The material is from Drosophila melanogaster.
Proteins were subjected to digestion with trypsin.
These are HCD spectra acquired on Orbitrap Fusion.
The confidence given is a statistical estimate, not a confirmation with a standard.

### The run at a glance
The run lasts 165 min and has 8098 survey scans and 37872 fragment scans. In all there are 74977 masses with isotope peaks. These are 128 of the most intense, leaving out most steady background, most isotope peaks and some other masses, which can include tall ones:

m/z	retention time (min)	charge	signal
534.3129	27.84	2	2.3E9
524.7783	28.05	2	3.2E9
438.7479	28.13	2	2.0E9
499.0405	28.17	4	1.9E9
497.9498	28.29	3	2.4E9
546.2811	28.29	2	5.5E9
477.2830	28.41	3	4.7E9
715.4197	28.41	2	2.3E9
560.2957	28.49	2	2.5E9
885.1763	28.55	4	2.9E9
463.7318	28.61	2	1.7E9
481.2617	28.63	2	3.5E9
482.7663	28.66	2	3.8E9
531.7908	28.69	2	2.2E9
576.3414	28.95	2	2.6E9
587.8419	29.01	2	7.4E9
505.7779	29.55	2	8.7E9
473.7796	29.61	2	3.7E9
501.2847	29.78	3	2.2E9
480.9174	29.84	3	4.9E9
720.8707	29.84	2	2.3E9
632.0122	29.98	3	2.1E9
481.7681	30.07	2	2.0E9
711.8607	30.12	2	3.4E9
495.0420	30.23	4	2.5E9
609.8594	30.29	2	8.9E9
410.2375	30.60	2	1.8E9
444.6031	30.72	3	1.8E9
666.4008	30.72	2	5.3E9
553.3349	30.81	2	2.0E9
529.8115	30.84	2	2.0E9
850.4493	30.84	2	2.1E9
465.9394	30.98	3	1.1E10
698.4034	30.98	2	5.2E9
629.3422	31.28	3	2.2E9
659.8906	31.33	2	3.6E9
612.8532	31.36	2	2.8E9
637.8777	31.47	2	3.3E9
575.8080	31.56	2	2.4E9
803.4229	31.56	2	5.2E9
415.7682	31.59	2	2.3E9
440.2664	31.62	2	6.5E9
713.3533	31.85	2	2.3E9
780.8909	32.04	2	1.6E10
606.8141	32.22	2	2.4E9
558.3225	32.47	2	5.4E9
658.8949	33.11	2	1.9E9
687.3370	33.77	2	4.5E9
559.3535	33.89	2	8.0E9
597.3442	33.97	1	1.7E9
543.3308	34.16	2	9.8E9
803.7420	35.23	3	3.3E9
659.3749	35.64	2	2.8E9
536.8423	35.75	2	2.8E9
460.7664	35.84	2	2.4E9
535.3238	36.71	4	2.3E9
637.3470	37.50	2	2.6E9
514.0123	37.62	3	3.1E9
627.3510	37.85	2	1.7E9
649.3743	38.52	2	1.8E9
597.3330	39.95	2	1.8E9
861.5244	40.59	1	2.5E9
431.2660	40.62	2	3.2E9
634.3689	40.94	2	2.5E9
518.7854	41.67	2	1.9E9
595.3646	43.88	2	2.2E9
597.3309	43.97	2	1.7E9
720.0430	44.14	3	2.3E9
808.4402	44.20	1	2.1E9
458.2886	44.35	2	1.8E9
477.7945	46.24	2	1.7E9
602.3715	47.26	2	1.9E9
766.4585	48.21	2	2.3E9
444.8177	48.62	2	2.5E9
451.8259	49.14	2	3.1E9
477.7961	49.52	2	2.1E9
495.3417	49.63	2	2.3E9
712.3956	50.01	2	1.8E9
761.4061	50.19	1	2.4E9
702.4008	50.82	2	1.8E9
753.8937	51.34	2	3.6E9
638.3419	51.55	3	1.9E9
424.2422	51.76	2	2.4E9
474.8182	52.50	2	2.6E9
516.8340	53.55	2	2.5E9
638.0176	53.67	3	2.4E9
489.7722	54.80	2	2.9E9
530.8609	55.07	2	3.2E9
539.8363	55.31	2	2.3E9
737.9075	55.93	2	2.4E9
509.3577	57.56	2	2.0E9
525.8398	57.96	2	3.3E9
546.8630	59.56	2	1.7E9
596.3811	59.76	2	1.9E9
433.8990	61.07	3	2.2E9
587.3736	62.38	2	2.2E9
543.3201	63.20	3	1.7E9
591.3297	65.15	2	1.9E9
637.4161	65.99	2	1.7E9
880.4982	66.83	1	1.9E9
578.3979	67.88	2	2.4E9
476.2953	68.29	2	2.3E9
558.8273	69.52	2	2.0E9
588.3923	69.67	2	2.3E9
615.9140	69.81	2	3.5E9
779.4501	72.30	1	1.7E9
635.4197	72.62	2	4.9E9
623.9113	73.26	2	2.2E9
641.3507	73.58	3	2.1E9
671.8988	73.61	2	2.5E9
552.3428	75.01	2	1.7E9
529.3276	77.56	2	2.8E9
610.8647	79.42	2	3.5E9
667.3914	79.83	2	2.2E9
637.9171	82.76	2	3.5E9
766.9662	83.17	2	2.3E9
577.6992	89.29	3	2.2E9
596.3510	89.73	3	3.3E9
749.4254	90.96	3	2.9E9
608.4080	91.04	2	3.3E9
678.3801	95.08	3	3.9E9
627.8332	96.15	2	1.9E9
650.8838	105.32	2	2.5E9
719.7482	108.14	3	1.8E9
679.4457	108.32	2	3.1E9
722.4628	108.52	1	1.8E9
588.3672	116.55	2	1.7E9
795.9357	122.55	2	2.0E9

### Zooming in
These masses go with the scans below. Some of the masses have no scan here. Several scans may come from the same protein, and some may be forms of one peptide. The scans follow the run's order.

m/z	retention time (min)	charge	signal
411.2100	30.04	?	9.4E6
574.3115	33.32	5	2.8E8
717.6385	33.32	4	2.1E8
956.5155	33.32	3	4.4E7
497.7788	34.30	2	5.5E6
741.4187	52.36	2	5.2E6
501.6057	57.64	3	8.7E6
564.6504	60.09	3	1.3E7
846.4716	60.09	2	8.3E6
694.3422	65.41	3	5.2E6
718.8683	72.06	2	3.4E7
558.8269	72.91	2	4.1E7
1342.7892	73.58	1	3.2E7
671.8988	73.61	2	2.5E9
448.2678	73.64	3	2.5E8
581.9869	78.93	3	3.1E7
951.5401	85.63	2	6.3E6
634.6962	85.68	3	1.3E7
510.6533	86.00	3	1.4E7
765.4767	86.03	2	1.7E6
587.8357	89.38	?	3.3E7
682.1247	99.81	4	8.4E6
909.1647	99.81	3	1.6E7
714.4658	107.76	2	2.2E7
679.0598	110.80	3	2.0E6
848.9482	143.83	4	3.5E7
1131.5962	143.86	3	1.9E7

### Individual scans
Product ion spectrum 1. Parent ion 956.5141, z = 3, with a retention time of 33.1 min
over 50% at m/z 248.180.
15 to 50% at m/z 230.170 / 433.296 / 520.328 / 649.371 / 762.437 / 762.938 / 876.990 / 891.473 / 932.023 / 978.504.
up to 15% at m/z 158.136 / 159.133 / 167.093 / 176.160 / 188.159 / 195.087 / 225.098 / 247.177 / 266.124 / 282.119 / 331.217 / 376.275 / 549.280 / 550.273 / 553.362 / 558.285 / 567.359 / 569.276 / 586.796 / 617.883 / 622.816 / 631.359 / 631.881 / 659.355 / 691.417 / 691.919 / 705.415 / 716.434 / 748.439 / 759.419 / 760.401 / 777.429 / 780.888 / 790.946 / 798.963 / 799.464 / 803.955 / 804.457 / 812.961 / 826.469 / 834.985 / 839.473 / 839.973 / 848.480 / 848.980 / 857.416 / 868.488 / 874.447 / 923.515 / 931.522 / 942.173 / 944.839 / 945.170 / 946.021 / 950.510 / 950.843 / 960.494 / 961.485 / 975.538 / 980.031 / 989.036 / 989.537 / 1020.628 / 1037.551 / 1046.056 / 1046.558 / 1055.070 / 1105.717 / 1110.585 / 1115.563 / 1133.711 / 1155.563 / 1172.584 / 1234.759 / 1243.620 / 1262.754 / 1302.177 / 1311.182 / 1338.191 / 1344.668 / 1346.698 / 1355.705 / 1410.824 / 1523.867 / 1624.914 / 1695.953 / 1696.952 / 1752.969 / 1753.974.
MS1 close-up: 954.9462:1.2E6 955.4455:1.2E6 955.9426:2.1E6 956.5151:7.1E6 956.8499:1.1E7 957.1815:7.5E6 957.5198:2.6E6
Matched peaks: 376.275 y1, 433.296 y2, 520.328 y3, 649.371 y4, 777.429 y5, 891.473 y6, 978.504 y7, 1115.563 y8, 558.285 y8^2, 1172.584 y9, 586.796 y9^2, 1243.620 y10, 1344.668 y11, 331.217 b1, 1020.628 b6, 1133.711 b7, 567.359 b7^2, 1262.754 b8, 631.881 b8^2, 705.415 b9^2, 1523.867 b10, 762.437 b10^2, 1624.914 b11, 812.961 b11^2, 1695.953 b12, 848.480 b12^2, 1752.969 b13, 876.990 b13^2, 989.036 b15^2, 1046.056 b16^2, 631.359 y4-H2O, 759.419 y5-H2O, 760.401 y5-NH3, 874.447 y6-NH3, 960.494 y7-H2O, 961.485 y7-NH3, 549.280 y8-H2O^2, 1155.563 y9-NH3, 803.955 b11-H2O^2, 804.457 b11-NH3^2, 839.473 b12-H2O^2, 839.973 b12-NH3^2, 868.488 b13-NH3^2, 980.031 b15-H2O^2, 1037.551 b16-NH3^2, 1234.759 a8, 950.510 precursor-H2O^3, 950.843 precursor-NH3^3, 167.093 int. GH-CO, 195.087 int. GH, 225.098 int. HS, 266.124 int. AGH, 230.170 cleaved tag, 762.938 b10^2 13C, 848.980 b12^2 13C, 989.537 b15^2 13C, 1046.558 b16^2 13C, 1696.952 b12 13C, 1753.974 b13 13C
Ranked matches:
  [TMT6plex]-TK[TMT6plex]TSSGIEFNTAGHSNQESGK[TMT6plex] (prob. 0.90)
From: Voltage-dependent anion-selective channel (porin, Q94920)

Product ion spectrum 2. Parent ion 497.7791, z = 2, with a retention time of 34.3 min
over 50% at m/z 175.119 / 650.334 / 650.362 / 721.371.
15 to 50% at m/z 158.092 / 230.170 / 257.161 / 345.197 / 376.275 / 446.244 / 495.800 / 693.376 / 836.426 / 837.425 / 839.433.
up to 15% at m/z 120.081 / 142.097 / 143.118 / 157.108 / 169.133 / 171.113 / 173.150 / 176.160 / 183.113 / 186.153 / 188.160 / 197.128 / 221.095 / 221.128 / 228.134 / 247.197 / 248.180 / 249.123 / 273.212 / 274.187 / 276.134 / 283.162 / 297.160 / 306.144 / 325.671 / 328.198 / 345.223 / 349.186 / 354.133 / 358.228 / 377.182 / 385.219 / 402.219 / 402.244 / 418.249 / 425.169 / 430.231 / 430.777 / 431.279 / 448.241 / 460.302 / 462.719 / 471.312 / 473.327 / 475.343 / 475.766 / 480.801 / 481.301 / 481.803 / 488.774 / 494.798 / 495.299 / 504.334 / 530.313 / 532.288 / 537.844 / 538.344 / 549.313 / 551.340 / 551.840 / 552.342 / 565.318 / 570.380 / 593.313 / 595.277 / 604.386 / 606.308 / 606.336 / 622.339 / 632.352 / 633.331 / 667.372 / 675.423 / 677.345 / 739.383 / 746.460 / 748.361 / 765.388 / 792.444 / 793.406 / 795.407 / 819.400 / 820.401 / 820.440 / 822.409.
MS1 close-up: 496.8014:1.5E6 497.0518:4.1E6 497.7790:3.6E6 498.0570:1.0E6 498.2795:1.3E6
Matched peaks: 175.119 y1, 274.187 y2, 345.223 y3, 402.244 y4, 549.313 y5, 650.362 y6, 345.197 b1, 446.244 b2, 593.313 b3, 650.334 b4, 721.371 b5, 820.440 b6, 157.108 y1-H2O, 158.092 y1-NH3, 257.161 y2-NH3, 328.198 y3-NH3, 385.219 y4-NH3, 532.288 y5-NH3, 632.352 y6-H2O, 633.331 y6-NH3, 418.249 a2, 565.318 a3, 622.339 a4, 693.376 a5, 792.444 a6, 488.774 precursor-H2O^2, 143.118 int. AV-CO, 171.113 int. AV, 221.128 int. TF-CO, 228.134 int. GAV, 249.123 int. TF, 276.134 int. FGA, 306.144 int. TFG, 377.182 int. TFGA, 120.081 imm. F, 230.170 cleaved tag
Ranked matches:
  [TMT6plex]-DTFGAVR (prob. 0.99)
From: Myosin 10A, isoform D (Myo10A, Q0KHU0)

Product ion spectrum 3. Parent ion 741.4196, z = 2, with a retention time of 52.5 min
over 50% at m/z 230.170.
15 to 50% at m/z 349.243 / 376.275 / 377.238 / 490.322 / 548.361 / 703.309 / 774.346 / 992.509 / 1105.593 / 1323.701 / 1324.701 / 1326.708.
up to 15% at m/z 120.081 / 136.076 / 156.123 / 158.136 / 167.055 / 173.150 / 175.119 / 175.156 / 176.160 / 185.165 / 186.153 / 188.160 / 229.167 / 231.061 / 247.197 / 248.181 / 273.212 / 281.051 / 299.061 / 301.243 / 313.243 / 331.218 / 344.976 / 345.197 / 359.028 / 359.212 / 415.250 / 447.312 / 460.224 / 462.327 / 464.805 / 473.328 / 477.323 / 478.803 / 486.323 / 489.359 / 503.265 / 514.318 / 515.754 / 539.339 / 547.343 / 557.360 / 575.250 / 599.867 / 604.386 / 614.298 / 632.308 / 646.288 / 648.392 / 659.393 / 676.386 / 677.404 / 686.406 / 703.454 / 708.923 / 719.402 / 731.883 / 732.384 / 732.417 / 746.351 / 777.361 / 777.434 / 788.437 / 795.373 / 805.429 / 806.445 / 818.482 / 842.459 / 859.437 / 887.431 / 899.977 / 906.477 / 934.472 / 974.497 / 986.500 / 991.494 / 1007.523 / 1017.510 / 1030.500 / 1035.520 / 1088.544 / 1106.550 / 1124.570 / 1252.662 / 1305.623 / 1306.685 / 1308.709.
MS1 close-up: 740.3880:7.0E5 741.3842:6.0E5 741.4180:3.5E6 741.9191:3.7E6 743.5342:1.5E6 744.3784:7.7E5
Matched peaks: 376.275 y1, 447.312 y2, 548.361 y3, 677.404 y4, 806.445 y5, 992.509 y7, 1105.593 y8, 377.238 b1, 490.322 b2, 547.343 b3, 676.386 b4, 805.429 b5, 934.472 b6, 1035.520 b7, 1106.550 b8, 659.393 y4-H2O, 788.437 y5-H2O, 974.497 y7-H2O, 1017.510 b7-H2O, 1088.544 b8-H2O, 349.243 a1, 462.327 a2, 648.392 a4, 777.434 a5, 906.477 a6, 1007.523 a7, 732.417 precursor-H2O^2, 120.081 imm. F, 230.170 cleaved tag
Ranked matches:
  [TMT6plex]-FIGEEETAK[TMT6plex] (prob. 0.99)
From: Inositol-1-monophosphatase (IMP, Q9VUW4)

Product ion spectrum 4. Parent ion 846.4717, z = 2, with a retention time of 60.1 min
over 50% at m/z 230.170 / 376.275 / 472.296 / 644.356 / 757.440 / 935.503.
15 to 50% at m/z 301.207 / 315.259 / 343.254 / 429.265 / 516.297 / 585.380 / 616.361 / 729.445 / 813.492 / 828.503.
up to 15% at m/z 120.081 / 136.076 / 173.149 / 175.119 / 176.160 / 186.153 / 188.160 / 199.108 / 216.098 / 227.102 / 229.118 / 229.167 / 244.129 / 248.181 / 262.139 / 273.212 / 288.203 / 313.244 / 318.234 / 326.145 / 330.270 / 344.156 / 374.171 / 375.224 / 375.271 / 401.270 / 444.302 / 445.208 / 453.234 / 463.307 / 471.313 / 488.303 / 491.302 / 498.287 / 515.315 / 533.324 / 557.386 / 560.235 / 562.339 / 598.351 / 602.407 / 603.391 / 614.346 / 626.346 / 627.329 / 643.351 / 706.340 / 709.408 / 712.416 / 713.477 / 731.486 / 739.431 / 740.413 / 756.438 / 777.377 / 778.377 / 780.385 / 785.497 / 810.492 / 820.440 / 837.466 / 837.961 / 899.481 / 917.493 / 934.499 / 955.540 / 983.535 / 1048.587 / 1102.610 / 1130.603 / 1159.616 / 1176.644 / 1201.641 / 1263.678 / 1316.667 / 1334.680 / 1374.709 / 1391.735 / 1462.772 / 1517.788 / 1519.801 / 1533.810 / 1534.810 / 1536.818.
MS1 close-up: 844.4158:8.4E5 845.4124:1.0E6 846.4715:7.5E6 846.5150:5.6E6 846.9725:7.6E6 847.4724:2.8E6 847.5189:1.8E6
Matched peaks: 376.275 y1, 491.302 y2, 562.339 y3, 709.408 y4, 935.503 y6, 1048.587 y7, 1176.644 y8, 1263.678 y9, 1391.735 y10, 301.207 b1, 429.265 b2, 516.297 b3, 644.356 b4, 757.440 b5, 983.535 b7, 1130.603 b8, 1201.641 b9, 1316.667 b10, 820.440 y5-H2O, 917.493 y6-H2O, 1159.616 y8-NH3, 1374.709 y10-NH3, 498.287 b3-H2O, 626.346 b4-H2O, 627.329 b4-NH3, 739.431 b5-H2O, 740.413 b5-NH3, 273.212 a1, 401.270 a2, 488.303 a3, 616.361 a4, 729.445 a5, 955.540 a7, 1102.610 a8, 837.466 precursor-H2O^2, 837.961 precursor-NH3^2, 199.108 int. PE-CO, 216.098 int. QS, 227.102 int. PE, 326.145 int. QSQ-H2O, 344.156 int. QSQ, 374.171 int. PEF, 445.208 int. PEFA, 560.235 int. PEFAD, 120.081 imm. F, 230.170 cleaved tag
Ranked matches:
  [TMT6plex]-AQSQIPEFADK[TMT6plex] (prob. 0.99)
From: SNAPIN protein homolog (Snapin, Q9VQF9)

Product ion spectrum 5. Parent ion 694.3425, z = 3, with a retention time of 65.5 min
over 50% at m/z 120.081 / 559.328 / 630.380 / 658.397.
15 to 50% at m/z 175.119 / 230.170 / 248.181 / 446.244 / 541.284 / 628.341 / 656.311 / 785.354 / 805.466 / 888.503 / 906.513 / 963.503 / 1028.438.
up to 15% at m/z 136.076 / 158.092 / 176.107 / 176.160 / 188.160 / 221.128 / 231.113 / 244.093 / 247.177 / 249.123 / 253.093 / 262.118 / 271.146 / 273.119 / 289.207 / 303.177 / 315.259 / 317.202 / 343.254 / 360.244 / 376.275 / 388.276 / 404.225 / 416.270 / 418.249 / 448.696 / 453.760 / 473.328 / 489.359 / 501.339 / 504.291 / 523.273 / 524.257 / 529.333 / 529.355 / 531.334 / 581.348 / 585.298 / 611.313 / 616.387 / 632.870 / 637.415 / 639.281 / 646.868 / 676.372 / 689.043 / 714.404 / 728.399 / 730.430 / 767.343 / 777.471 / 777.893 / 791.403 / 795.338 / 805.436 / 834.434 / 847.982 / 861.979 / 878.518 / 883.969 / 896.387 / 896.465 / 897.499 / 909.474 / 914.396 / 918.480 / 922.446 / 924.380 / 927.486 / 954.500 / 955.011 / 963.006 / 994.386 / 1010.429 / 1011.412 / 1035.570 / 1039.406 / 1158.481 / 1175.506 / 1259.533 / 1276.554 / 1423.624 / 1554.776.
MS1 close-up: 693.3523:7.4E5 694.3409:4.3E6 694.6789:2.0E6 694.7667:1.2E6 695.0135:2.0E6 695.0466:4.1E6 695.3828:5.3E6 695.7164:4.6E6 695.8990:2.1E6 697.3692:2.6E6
Matched peaks: 175.119 y1, 303.177 y2, 404.225 y3, 541.284 y4, 271.146 y4^2, 656.311 y5, 785.354 y6, 914.396 y7, 1028.438 y8, 1175.506 y9, 1276.554 y10, 1423.624 y11, 317.202 b1, 446.244 b2, 559.328 b3, 658.397 b4, 805.466 b5, 906.513 b6, 158.092 y1-NH3, 523.273 y4-H2O, 524.257 y4-NH3, 639.281 y5-NH3, 767.343 y6-H2O, 896.387 y7-H2O, 448.696 y7-H2O^2, 1010.429 y8-H2O, 1011.412 y8-NH3, 1158.481 y9-NH3, 1259.533 y10-NH3, 888.503 b6-H2O, 1035.570 b7-H2O, 289.207 a1, 418.249 a2, 531.334 a3, 777.471 a5, 878.518 a6, 221.128 int. FT-CO, 231.113 int. FT-H2O, 244.093 int. NE, 249.123 int. FT, 253.093 int. DH, 262.118 int. FN, 120.081 imm. F, 230.170 cleaved tag
Ranked matches:
  [TMT6plex]-SEIVFTFNEEDHTQR (prob. 0.99)
From: Exosome complex exonuclease RRP44 (Dis3-RA, I1WYH0)

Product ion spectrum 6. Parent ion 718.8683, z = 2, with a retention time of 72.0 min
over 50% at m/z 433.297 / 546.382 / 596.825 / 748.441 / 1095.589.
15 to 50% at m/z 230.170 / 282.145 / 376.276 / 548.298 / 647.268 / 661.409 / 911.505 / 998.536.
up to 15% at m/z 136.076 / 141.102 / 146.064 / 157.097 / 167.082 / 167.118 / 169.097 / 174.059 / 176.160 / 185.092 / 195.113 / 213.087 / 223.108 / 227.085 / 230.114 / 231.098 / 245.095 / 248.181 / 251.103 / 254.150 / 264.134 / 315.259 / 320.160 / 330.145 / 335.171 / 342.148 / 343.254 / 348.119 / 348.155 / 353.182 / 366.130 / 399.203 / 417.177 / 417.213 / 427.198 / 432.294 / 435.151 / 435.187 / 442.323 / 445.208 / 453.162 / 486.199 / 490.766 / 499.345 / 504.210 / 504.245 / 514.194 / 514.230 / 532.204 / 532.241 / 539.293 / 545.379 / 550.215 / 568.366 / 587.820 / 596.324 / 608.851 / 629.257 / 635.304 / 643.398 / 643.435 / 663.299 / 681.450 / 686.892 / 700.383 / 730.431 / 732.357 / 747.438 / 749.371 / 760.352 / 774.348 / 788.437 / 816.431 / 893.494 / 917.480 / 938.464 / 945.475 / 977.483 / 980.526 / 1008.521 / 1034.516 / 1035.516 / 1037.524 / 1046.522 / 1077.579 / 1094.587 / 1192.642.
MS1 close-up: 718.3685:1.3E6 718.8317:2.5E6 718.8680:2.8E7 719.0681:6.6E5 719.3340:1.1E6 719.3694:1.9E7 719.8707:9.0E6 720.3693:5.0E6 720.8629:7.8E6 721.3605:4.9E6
Matched peaks: 376.276 y1, 433.297 y2, 546.382 y3, 661.409 y4, 748.441 y5, 911.505 y6, 998.536 y7, 1095.589 y8, 548.298 y8^2, 1192.642 y9, 596.825 y9^2, 174.059 b1, 245.095 b2, 342.148 b3, 643.398 y4-H2O, 730.431 y5-H2O, 893.494 y6-H2O, 980.526 y7-H2O, 490.766 y7-H2O^2, 1077.579 y8-H2O, 539.293 y8-H2O^2, 587.820 y9-H2O^2, 227.085 b2-H2O, 146.064 a1, 141.102 int. AP-CO, 157.097 int. PS-CO, 167.082 int. PS-H2O, 167.118 int. PP-CO, 169.097 int. AP, 185.092 int. PS, 195.113 int. PP, 223.108 int. SY-CO, 251.103 int. SY, 264.134 int. PPS-H2O, 282.145 int. PPS, 330.145 int. PSY-H2O, 348.119 int. YSD-H2O, 348.155 int. PSY, 353.182 int. APPS, 366.130 int. YSD, 435.187 int. PSYS, 445.208 int. PPSY, 453.162 int. SYSD, 532.241 int. PPSYS, 550.215 int. PSYSD, 647.268 int. PPSYSD, 663.299 int. PSYSDL, 136.076 imm. Y, 230.170 cleaved tag
Ranked matches:
  [Acetyl]-MAPPSYSDLGK[TMT6plex] (prob. 0.99)
From: Voltage-dependent anion-selective channel (porin, Q94920)

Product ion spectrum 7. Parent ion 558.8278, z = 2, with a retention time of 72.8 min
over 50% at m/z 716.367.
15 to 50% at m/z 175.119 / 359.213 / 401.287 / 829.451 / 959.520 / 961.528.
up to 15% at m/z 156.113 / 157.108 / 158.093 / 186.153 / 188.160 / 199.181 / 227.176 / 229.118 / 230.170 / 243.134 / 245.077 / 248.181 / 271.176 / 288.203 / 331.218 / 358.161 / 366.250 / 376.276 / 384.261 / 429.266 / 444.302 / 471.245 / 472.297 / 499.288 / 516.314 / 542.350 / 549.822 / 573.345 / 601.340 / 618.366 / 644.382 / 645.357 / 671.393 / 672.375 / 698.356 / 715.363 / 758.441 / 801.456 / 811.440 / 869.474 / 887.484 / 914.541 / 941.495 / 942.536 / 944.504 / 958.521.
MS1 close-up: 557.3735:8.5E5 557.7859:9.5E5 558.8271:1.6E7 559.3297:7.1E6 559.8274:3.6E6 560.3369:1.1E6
Matched peaks: 175.119 y1, 288.203 y2, 401.287 y3, 516.314 y4, 645.357 y5, 758.441 y6, 359.213 b1, 472.297 b2, 601.340 b3, 716.367 b4, 829.451 b5, 942.536 b6, 157.108 y1-H2O, 158.093 y1-NH3, 271.176 y2-NH3, 384.261 y3-NH3, 499.288 y4-NH3, 698.356 b4-H2O, 811.440 b5-H2O, 331.218 a1, 444.302 a2, 573.345 a3, 801.456 a5, 914.541 a6, 549.822 precursor-H2O^2, 199.181 int. LL-CO, 227.176 int. LL, 229.118 int. DL, 243.134 int. IE, 245.077 int. ED, 358.161 int. IED, 471.245 int. IEDL, 230.170 cleaved tag
Ranked matches:
  [TMT6plex]-EIEDLLR (prob. 0.75)
  [TMT6plex]-ELEDILR (prob. 0.20)
The I/L forms fit the peaks equally well.
From: Inositol-1-monophosphatase (IMP, Q9VUW4)

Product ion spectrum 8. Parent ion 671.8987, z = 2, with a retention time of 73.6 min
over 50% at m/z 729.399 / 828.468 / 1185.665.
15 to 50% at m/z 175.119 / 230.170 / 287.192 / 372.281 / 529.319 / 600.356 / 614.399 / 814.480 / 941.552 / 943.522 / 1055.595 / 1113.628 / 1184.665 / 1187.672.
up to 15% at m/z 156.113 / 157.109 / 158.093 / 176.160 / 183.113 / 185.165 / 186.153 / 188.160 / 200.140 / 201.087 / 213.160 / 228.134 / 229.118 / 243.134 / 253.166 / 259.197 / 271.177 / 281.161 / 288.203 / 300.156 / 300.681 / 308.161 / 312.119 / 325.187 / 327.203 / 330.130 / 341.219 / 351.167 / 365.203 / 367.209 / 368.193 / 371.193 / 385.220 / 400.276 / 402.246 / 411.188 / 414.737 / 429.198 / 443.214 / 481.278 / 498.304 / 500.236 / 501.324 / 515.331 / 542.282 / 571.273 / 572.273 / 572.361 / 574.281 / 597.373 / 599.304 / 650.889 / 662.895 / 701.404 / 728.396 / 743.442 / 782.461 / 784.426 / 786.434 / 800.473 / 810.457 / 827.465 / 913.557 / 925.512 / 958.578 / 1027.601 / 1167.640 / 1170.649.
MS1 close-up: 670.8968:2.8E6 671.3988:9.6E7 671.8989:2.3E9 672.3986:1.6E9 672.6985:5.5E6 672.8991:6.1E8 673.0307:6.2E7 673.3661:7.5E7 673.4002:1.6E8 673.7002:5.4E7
Matched peaks: 175.119 y1, 288.203 y2, 402.246 y3, 515.331 y4, 614.399 y5, 743.442 y6, 814.480 y7, 943.522 y8, 287.192 b1, 400.276 b2, 529.319 b3, 600.356 b4, 729.399 b5, 828.468 b6, 941.552 b7, 1055.595 b8, 157.109 y1-H2O, 158.093 y1-NH3, 271.177 y2-NH3, 385.220 y3-NH3, 498.304 y4-NH3, 597.373 y5-NH3, 925.512 y8-H2O, 810.457 b6-H2O, 259.197 a1, 372.281 a2, 501.324 a3, 572.361 a4, 701.404 a5, 800.473 a6, 913.557 a7, 1027.601 a8, 662.895 precursor-H2O^2, 185.165 int. VI-CO, 200.140 int. IN-CO, 201.087 int. EA, 213.160 int. VI, 228.134 int. IN, 229.118 int. EV, 243.134 int. IE, 300.156 int. AEV, 312.119 int. EAE-H2O, 327.203 int. VIN, 330.130 int. EAE, 341.219 int. INL, 429.198 int. EAEV, 443.214 int. IEAE, 230.170 cleaved tag
Ranked matches:
  [TMT6plex]-GIEAEVINLR (prob. 0.99)
From: Pyruvate dehydrogenase E1 component subunit beta, mitochondrial (Pdhb, Q7K5K3)

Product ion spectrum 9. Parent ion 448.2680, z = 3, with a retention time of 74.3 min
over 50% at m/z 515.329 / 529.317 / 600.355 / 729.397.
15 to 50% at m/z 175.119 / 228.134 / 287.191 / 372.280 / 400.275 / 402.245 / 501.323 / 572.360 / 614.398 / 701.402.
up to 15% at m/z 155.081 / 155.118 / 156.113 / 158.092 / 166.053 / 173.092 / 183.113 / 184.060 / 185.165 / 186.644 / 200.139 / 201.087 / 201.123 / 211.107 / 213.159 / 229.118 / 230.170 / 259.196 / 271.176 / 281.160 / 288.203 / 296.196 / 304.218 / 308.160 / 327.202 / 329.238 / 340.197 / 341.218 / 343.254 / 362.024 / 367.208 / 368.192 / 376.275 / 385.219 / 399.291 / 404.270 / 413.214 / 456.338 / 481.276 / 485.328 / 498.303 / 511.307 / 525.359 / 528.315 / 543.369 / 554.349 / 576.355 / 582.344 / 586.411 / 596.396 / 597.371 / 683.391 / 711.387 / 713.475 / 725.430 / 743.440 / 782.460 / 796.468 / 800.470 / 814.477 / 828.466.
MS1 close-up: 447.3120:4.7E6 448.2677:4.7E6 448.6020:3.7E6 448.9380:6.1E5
The same neutral mass as scan 8, in a different charge state. Recurring here: scan 8's b6, y1, y2, y3, y4, y5, y6 and y7.
Matched peaks: 175.119 y1, 288.203 y2, 402.245 y3, 515.329 y4, 614.398 y5, 743.440 y6, 814.477 y7, 287.191 b1, 400.275 b2, 529.317 b3, 600.355 b4, 729.397 b5, 828.466 b6, 158.092 y1-NH3, 271.176 y2-NH3, 385.219 y3-NH3, 498.303 y4-NH3, 597.371 y5-NH3, 725.430 y6-H2O, 796.468 y7-H2O, 511.307 b3-H2O, 582.344 b4-H2O, 711.387 b5-H2O, 259.196 a1, 372.280 a2, 501.323 a3, 572.360 a4, 701.402 a5, 800.470 a6, 173.092 int. EA-CO, 185.165 int. VI-CO, 200.139 int. IN-CO, 201.087 int. EA, 201.123 int. EV-CO, 211.107 int. EV-H2O, 213.159 int. VI, 228.134 int. IN, 229.118 int. EV, 327.202 int. VIN, 341.218 int. INL, 230.170 cleaved tag
Ranked matches:
  [TMT6plex]-GIEAEVINLR (prob. 0.99)
From: Pyruvate dehydrogenase E1 component subunit beta, mitochondrial (Pdhb, Q7K5K3)

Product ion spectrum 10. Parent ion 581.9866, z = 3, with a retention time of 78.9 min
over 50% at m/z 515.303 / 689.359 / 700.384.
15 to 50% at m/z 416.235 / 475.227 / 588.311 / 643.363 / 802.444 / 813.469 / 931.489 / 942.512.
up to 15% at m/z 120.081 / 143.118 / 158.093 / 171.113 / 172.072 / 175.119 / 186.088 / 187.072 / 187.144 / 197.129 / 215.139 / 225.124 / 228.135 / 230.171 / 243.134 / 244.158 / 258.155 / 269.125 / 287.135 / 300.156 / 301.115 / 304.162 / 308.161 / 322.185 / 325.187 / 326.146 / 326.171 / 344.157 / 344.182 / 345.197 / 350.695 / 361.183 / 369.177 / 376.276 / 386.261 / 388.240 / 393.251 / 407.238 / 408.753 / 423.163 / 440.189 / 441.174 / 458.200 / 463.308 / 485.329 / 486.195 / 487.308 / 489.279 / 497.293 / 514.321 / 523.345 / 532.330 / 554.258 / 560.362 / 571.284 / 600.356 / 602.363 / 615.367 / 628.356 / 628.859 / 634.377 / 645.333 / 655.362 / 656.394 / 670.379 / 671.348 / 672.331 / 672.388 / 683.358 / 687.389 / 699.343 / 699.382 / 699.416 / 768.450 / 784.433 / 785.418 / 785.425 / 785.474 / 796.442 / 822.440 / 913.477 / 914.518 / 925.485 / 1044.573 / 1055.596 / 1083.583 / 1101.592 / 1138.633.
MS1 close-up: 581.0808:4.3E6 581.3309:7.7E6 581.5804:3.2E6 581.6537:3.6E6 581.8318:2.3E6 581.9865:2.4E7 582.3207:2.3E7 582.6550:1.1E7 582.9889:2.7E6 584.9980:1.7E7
Matched peaks: 175.119 y1, 304.162 y2, 361.183 y3, 475.227 y4, 588.311 y5, 689.359 y6, 802.444 y7, 931.489 y8, 1044.573 y9, 1101.592 y10, 345.197 b1, 416.235 b2, 515.303 b3, 643.363 b4, 700.384 b5, 813.469 b6, 942.512 b7, 1055.596 b8, 158.093 y1-NH3, 287.135 y2-NH3, 344.157 y3-NH3, 458.200 y4-NH3, 571.284 y5-NH3, 671.348 y6-H2O, 672.331 y6-NH3, 784.433 y7-H2O, 785.418 y7-NH3, 913.477 y8-H2O, 1083.583 y10-H2O, 497.293 b3-H2O, 683.358 b5-NH3, 796.442 b6-NH3, 925.485 b7-NH3, 1138.633 b9-H2O, 388.240 a2, 487.308 a3, 615.367 a4, 672.388 a5, 785.474 a6, 914.518 a7, 143.118 int. AV-CO, 171.113 int. AV, 172.072 int. NG, 186.088 int. QG, 187.072 int. GE, 187.144 int. LT-CO, 197.129 int. LT-H2O, 215.139 int. LT, 225.124 int. LE-H2O, 228.135 int. VQ, 243.134 int. LE, 300.156 int. GLE, 301.115 int. NGE, 326.171 int. ELT-H2O, 344.182 int. ELT, 230.171 cleaved tag
Ranked matches:
  [TMT6plex]-DAVQGLELTLNGER (prob. 0.99)
From: DNA damage-binding protein 1 (pic, Q9XYZ5)

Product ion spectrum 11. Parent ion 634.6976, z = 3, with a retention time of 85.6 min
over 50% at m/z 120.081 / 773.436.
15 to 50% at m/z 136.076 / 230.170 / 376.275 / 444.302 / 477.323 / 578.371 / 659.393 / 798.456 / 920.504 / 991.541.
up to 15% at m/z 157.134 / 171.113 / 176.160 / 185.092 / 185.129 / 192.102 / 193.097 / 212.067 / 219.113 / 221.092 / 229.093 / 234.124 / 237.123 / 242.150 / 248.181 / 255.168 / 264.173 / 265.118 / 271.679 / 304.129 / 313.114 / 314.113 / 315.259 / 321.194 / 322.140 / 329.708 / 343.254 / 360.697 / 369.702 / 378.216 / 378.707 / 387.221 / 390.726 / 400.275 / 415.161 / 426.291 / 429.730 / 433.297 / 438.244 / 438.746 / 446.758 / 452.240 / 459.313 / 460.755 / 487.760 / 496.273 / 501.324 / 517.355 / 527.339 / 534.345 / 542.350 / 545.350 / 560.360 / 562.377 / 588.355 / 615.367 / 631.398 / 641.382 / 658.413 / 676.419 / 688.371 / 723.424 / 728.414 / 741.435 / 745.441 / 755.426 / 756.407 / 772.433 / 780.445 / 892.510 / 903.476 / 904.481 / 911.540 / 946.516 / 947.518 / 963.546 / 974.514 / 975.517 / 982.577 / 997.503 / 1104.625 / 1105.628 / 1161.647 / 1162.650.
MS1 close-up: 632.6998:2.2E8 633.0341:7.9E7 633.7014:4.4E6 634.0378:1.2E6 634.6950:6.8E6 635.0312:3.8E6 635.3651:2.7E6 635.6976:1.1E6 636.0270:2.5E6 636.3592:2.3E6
Matched peaks: 376.275 y1, 477.323 y2, 578.371 y3, 741.435 y4, 798.456 y5, 911.540 y6, 982.577 y7, 343.254 b1, 444.302 b2, 545.350 b3, 659.393 b4, 773.436 b5, 920.504 b6, 991.541 b7, 1104.625 b8, 1161.647 b9, 459.313 y2-H2O, 560.360 y3-H2O, 723.424 y4-H2O, 780.445 y5-H2O, 390.726 y5-H2O^2, 426.291 b2-H2O, 527.339 b3-H2O, 641.382 b4-H2O, 755.426 b5-H2O, 756.407 b5-NH3, 903.476 b6-NH3, 974.514 b7-NH3, 315.259 a1, 517.355 a3, 631.398 a4, 745.441 a5, 892.510 a6, 963.546 a7, 157.134 int. AL-CO, 171.113 int. LG, 185.129 int. AL, 193.097 int. GY-CO, 219.113 int. FA, 221.092 int. GY, 229.093 int. NN, 237.123 int. YT-CO, 242.150 int. ALG, 265.118 int. YT, 304.129 int. GYT-H2O, 322.140 int. GYT, 120.081 imm. F, 136.076 imm. Y, 230.170 cleaved tag, 904.481 b6-NH3 13C, 975.517 b7-NH3 13C, 1105.628 b8 13C, 1162.650 b9 13C
Ranked matches:
  [TMT6plex]-LTTNNFALGYTTK[TMT6plex] (prob. 0.99)
From: Voltage-dependent anion-selective channel (porin, Q94920)

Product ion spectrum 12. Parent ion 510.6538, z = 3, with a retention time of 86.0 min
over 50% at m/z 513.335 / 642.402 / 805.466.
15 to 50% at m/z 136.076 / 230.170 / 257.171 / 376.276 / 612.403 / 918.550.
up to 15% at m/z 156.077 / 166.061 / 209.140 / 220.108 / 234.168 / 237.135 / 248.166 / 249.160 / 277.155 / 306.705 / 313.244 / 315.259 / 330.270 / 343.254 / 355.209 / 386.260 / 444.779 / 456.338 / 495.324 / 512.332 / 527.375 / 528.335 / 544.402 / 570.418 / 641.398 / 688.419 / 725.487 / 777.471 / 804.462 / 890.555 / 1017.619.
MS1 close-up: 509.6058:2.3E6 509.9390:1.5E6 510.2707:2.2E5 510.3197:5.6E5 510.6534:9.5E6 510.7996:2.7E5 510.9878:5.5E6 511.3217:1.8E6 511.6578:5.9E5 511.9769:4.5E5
Matched peaks: 376.276 y1, 513.335 y2, 257.171 y2^2, 612.403 y3, 306.705 y3^2, 725.487 y4, 444.779 y5^2, 343.254 b1, 456.338 b2, 527.375 b3, 642.402 b4, 805.466 b5, 918.550 b6, 1017.619 b7, 495.324 y2-H2O, 315.259 a1, 777.471 a5, 890.555 a6, 209.140 int. VH-CO, 237.135 int. VH, 249.160 int. YI-CO, 277.155 int. YI, 136.076 imm. Y, 230.170 cleaved tag
Ranked matches:
  [TMT6plex]-LLADYIVHK[TMT6plex] (prob. 0.99)
From: Myosin 10A, isoform D (Myo10A, Q0KHU0)

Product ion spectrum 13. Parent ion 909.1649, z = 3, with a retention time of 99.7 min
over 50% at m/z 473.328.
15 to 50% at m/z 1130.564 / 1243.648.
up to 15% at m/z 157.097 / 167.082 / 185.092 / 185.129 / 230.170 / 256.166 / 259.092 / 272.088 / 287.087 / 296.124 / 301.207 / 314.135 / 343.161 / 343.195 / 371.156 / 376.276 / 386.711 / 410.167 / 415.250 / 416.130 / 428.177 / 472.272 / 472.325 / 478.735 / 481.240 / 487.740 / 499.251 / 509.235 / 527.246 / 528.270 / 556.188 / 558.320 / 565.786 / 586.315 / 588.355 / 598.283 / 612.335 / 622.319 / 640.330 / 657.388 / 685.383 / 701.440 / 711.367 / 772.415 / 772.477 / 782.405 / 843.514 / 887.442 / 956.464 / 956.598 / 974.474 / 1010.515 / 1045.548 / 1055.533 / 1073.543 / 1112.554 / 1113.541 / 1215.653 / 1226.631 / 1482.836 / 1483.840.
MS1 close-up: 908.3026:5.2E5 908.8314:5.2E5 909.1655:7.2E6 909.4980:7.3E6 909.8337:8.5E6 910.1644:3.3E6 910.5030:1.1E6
Matched peaks: 376.276 y1, 473.328 y2, 588.355 y3, 701.440 y4, 772.477 y5, 843.514 y6, 956.598 y7, 1482.836 y13, 301.207 b1, 415.250 b2, 472.272 b3, 586.315 b4, 685.383 b5, 772.415 b6, 887.442 b7, 974.474 b8, 1073.543 b9, 1130.564 b10, 1243.648 b11, 956.464 b8-H2O, 1055.533 b9-H2O, 1112.554 b10-H2O, 1113.541 b10-NH3, 1226.631 b11-NH3, 558.320 a4, 657.388 a5, 1045.548 a9, 1215.653 a11, 157.097 int. VG, 167.082 int. PS-H2O, 185.092 int. PS, 185.129 int. IA, 256.166 int. IAA, 296.124 int. PSE-H2O, 314.135 int. PSE, 343.161 int. EGGV, 371.156 int. PSEG, 428.177 int. PSEGG, 527.246 int. PSEGGV, 230.170 cleaved tag, 1483.840 y13 13C
Ranked matches:
  [TMT6plex]-ANGNVSDSVGIPSEGGVIAAIDPK[TMT6plex] (prob. 0.99)
From: DNA damage-binding protein 1 (pic, Q9XYZ5)

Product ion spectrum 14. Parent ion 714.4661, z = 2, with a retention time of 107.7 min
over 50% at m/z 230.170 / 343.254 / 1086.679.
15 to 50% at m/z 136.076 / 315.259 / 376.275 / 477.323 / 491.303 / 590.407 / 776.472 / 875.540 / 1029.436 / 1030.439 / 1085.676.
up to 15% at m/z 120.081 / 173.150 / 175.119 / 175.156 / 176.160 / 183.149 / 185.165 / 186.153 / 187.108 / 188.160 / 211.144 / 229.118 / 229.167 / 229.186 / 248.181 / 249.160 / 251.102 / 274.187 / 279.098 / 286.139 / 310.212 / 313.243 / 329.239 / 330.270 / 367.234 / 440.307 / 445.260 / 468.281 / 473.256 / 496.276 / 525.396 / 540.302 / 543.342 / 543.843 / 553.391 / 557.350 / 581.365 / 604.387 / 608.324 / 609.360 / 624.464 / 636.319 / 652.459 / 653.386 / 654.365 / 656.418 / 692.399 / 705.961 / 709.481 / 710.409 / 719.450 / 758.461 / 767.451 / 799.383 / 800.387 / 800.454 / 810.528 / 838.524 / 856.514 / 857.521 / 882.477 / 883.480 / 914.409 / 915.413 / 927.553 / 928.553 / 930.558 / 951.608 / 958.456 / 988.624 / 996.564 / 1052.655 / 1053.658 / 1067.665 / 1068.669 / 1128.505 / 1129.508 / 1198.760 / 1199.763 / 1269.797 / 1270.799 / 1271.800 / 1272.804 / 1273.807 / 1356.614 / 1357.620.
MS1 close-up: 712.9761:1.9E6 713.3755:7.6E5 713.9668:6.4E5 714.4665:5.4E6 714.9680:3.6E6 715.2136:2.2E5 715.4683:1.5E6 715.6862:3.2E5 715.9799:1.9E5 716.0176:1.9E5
Matched peaks: 376.275 y1, 477.323 y2, 590.407 y3, 719.450 y4, 776.472 y5, 875.540 y6, 988.624 y7, 1085.676 y8, 543.342 y8^2, 343.254 b1, 440.307 b2, 553.391 b3, 652.459 b4, 709.481 b5, 838.524 b6, 951.608 b7, 1052.655 b8, 758.461 y5-H2O, 1067.665 y8-H2O, 315.259 a1, 525.396 a3, 624.464 a4, 810.528 a6, 183.149 int. PL-CO, 211.144 int. PL, 286.139 int. VGE, 310.212 int. PLV, 367.234 int. PLVG, 496.276 int. PLVGE, 609.360 int. PLVGEL, 230.170 cleaved tag, 543.843 y8^2 13C, 1053.658 b8 13C, 1068.669 y8-H2O 13C, 1086.679 y8 13C
Ranked matches:
  [TMT6plex]-LPLVGELTK[TMT6plex] (prob. 0.99)
From: Myosin 10A, isoform D (Myo10A, Q0KHU0)

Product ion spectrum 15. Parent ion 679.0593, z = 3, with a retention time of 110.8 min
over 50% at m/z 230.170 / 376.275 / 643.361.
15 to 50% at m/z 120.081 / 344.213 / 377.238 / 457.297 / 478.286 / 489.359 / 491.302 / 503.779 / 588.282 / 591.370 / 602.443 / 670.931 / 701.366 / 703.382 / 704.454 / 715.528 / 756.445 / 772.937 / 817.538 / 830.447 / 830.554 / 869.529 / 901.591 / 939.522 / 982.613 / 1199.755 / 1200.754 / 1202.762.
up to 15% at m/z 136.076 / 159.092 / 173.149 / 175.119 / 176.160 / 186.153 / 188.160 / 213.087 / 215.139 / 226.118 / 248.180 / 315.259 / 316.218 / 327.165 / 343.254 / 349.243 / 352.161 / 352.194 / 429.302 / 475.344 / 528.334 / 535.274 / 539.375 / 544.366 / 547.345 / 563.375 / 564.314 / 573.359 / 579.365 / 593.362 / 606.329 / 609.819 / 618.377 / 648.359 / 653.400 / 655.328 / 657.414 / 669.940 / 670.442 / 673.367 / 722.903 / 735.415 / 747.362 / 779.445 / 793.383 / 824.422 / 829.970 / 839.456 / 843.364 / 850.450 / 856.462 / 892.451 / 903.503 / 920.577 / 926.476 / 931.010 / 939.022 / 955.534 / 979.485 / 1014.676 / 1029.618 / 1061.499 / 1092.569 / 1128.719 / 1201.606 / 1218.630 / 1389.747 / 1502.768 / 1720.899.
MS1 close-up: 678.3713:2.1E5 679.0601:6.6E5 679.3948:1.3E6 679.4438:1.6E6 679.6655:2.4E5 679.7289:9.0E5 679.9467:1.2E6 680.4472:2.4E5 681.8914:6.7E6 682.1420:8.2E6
Matched peaks: 376.275 y1, 491.302 y2, 606.329 y3, 703.382 y4, 352.194 y4^2, 850.450 y5, 503.779 y6^2, 1218.630 y8, 609.819 y8^2, 722.903 y10^2, 779.445 y11^2, 829.970 y12^2, 377.238 b1, 478.286 b2, 591.370 b3, 704.454 b4, 817.538 b5, 1029.618 b7, 593.362 b8^2, 772.937 b11^2, 830.447 b12^2, 1201.606 y8-NH3, 573.359 b3-H2O, 349.243 a1, 563.375 a3, 120.081 imm. F, 230.170 cleaved tag
Ranked matches:
  [TMT6plex]-FTILLPDRFPDDK[TMT6plex] (prob. 0.99)
From: Protein pendolino (peo, Q7K4V4)
Likely co-fragmented peptide: [TMT6plex]-NIADILLK[TMT6plex], 2+, precursor 679.44. Ions: 457.297 b2, 489.359 y2, 528.334 b3, 602.443 y3, 643.361 b4, 715.528 y4, 756.445 b5, 830.554 y5, 869.529 b6, 901.591 y6, 982.613 b7, 1014.676 y7

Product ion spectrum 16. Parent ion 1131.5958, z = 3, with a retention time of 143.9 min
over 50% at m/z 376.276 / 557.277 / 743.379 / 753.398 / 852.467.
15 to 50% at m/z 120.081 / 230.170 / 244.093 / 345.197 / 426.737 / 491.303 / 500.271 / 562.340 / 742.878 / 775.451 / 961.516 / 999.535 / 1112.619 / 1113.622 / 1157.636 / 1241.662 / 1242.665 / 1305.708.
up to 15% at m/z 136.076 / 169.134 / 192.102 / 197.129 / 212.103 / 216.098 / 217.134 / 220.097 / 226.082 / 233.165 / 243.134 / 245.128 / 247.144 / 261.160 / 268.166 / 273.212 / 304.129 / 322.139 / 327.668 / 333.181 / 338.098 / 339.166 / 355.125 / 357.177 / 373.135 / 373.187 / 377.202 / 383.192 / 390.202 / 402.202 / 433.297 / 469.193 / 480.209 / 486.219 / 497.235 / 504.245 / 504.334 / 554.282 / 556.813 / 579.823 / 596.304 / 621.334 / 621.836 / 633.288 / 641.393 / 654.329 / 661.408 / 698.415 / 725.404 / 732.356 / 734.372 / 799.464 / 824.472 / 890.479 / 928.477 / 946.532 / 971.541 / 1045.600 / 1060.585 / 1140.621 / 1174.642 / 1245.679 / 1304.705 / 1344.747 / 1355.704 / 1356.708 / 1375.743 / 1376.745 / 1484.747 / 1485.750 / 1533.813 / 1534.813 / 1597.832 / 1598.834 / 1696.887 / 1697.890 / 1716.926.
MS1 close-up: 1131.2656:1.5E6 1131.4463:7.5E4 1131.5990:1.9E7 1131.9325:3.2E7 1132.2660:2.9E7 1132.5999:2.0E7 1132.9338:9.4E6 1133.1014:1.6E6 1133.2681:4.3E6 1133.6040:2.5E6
Matched peaks: 376.276 y1, 491.303 y2, 562.340 y3, 661.408 y4, 775.451 y5, 890.479 y6, 961.516 y7, 1060.585 y8, 1157.636 y9, 1304.705 y10, 1375.743 y11, 1533.813 y13, 345.197 b1, 557.277 b3, 654.329 b4, 753.398 b5, 852.467 b6, 999.535 b7, 1112.619 b8, 1241.662 b9, 1355.704 b10, 1484.747 b11, 1597.832 b12, 1696.887 b13, 725.404 a5, 824.472 a6, 971.541 a7, 169.134 int. PV-CO, 197.129 int. PV, 216.098 int. EN-CO, 217.134 int. FP-CO, 226.082 int. EN-H2O, 233.165 int. FL-CO, 243.134 int. LE, 244.093 int. EN, 245.128 int. FP, 247.144 int. VF, 261.160 int. FL, 268.166 int. PVA, 304.129 int. YGT-H2O, 322.139 int. YGT, 339.166 int. LEN-H2O, 355.125 int. ENE-H2O, 357.177 int. LEN, 373.135 int. ENE, 383.192 int. PVAD, 390.202 int. FLE, 486.219 int. LENE, 497.235 int. PVADN, 504.245 int. FLEN, 596.304 int. PVADNV, 120.081 imm. F, 136.076 imm. Y, 230.170 cleaved tag, 1113.622 b8 13C, 1242.665 b9 13C, 1305.708 y10 13C, 1356.708 b10 13C, 1376.745 y11 13C, 1485.750 b11 13C, 1534.813 y13 13C, 1598.834 b12 13C, 1697.890 b13 13C
Ranked matches:
  [TMT6plex]-DPDPVVFLENELVYGTAFPVADNVADK[TMT6plex] (prob. 0.99)
From: Pyruvate dehydrogenase E1 component subunit beta, mitochondrial (Pdhb, Q7K5K3)

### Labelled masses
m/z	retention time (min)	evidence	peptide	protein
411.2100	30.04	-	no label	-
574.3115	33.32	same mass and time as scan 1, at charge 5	[TMT6plex]-TK[TMT6plex]TSSGIEFNTAGHSNQESGK[TMT6plex]	porin
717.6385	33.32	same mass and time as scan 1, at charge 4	[TMT6plex]-TK[TMT6plex]TSSGIEFNTAGHSNQESGK[TMT6plex]	porin
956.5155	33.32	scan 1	[TMT6plex]-TK[TMT6plex]TSSGIEFNTAGHSNQESGK[TMT6plex]	porin
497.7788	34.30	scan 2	[TMT6plex]-DTFGAVR	Myo10A
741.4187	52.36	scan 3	[TMT6plex]-FIGEEETAK[TMT6plex]	IMP
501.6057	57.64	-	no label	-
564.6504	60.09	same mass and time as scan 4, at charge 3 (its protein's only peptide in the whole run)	[TMT6plex]-AQSQIPEFADK[TMT6plex]	Snapin (rests on one peptide)
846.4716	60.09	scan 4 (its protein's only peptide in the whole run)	[TMT6plex]-AQSQIPEFADK[TMT6plex]	Snapin (rests on one peptide)
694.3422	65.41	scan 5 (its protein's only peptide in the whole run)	[TMT6plex]-SEIVFTFNEEDHTQR	Dis3-RA (rests on one peptide)
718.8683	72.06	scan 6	[Acetyl]-MAPPSYSDLGK[TMT6plex]	porin
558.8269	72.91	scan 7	[TMT6plex]-EIEDLLR (I or L uncertain)	IMP
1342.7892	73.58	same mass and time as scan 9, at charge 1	[TMT6plex]-GIEAEVINLR	Pdhb
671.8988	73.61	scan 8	[TMT6plex]-GIEAEVINLR	Pdhb
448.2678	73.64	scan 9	[TMT6plex]-GIEAEVINLR	Pdhb
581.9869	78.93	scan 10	[TMT6plex]-DAVQGLELTLNGER	pic
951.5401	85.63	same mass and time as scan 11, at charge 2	[TMT6plex]-LTTNNFALGYTTK[TMT6plex]	porin
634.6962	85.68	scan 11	[TMT6plex]-LTTNNFALGYTTK[TMT6plex]	porin
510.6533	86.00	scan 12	[TMT6plex]-LLADYIVHK[TMT6plex]	Myo10A
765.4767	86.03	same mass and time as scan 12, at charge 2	[TMT6plex]-LLADYIVHK[TMT6plex]	Myo10A
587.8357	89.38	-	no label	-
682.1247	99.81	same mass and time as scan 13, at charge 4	[TMT6plex]-ANGNVSDSVGIPSEGGVIAAIDPK[TMT6plex]	pic
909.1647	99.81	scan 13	[TMT6plex]-ANGNVSDSVGIPSEGGVIAAIDPK[TMT6plex]	pic
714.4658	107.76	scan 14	[TMT6plex]-LPLVGELTK[TMT6plex]	Myo10A
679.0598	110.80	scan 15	[TMT6plex]-FTILLPDRFPDDK[TMT6plex]	peo
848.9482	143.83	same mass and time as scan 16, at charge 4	[TMT6plex]-DPDPVVFLENELVYGTAFPVADNVADK[TMT6plex]	Pdhb
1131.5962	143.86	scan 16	[TMT6plex]-DPDPVVFLENELVYGTAFPVADNVADK[TMT6plex]	Pdhb

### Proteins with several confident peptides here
- Scans 1, 6 and 11: 3 peptides of Voltage-dependent anion-selective channel (porin, Q94920). These scans cover residues 1-11, 32-52 and 163-175 of its 282 residues.
- Scans 2, 12 and 14: 3 peptides of Myosin 10A, isoform D (Myo10A, Q0KHU0). These scans cover residues 670-678, 1060-1068 and 2038-2044 of its 3145 residues.
- Scans 3 and 7: 2 peptides of Inositol-1-monophosphatase (IMP, Q9VUW4). These scans cover residues 72-80 and 267-273 of its 288 residues.
- Scans 8, 9 and 16: 2 peptides of Pyruvate dehydrogenase E1 component subunit beta, mitochondrial (Pdhb, Q7K5K3). These scans cover residues 189-215 and 256-265 of its 365 residues.
- Scans 10 and 13: 2 peptides of DNA damage-binding protein 1 (pic, Q9XYZ5). These scans cover residues 104-127 and 1108-1121 of its 1140 residues.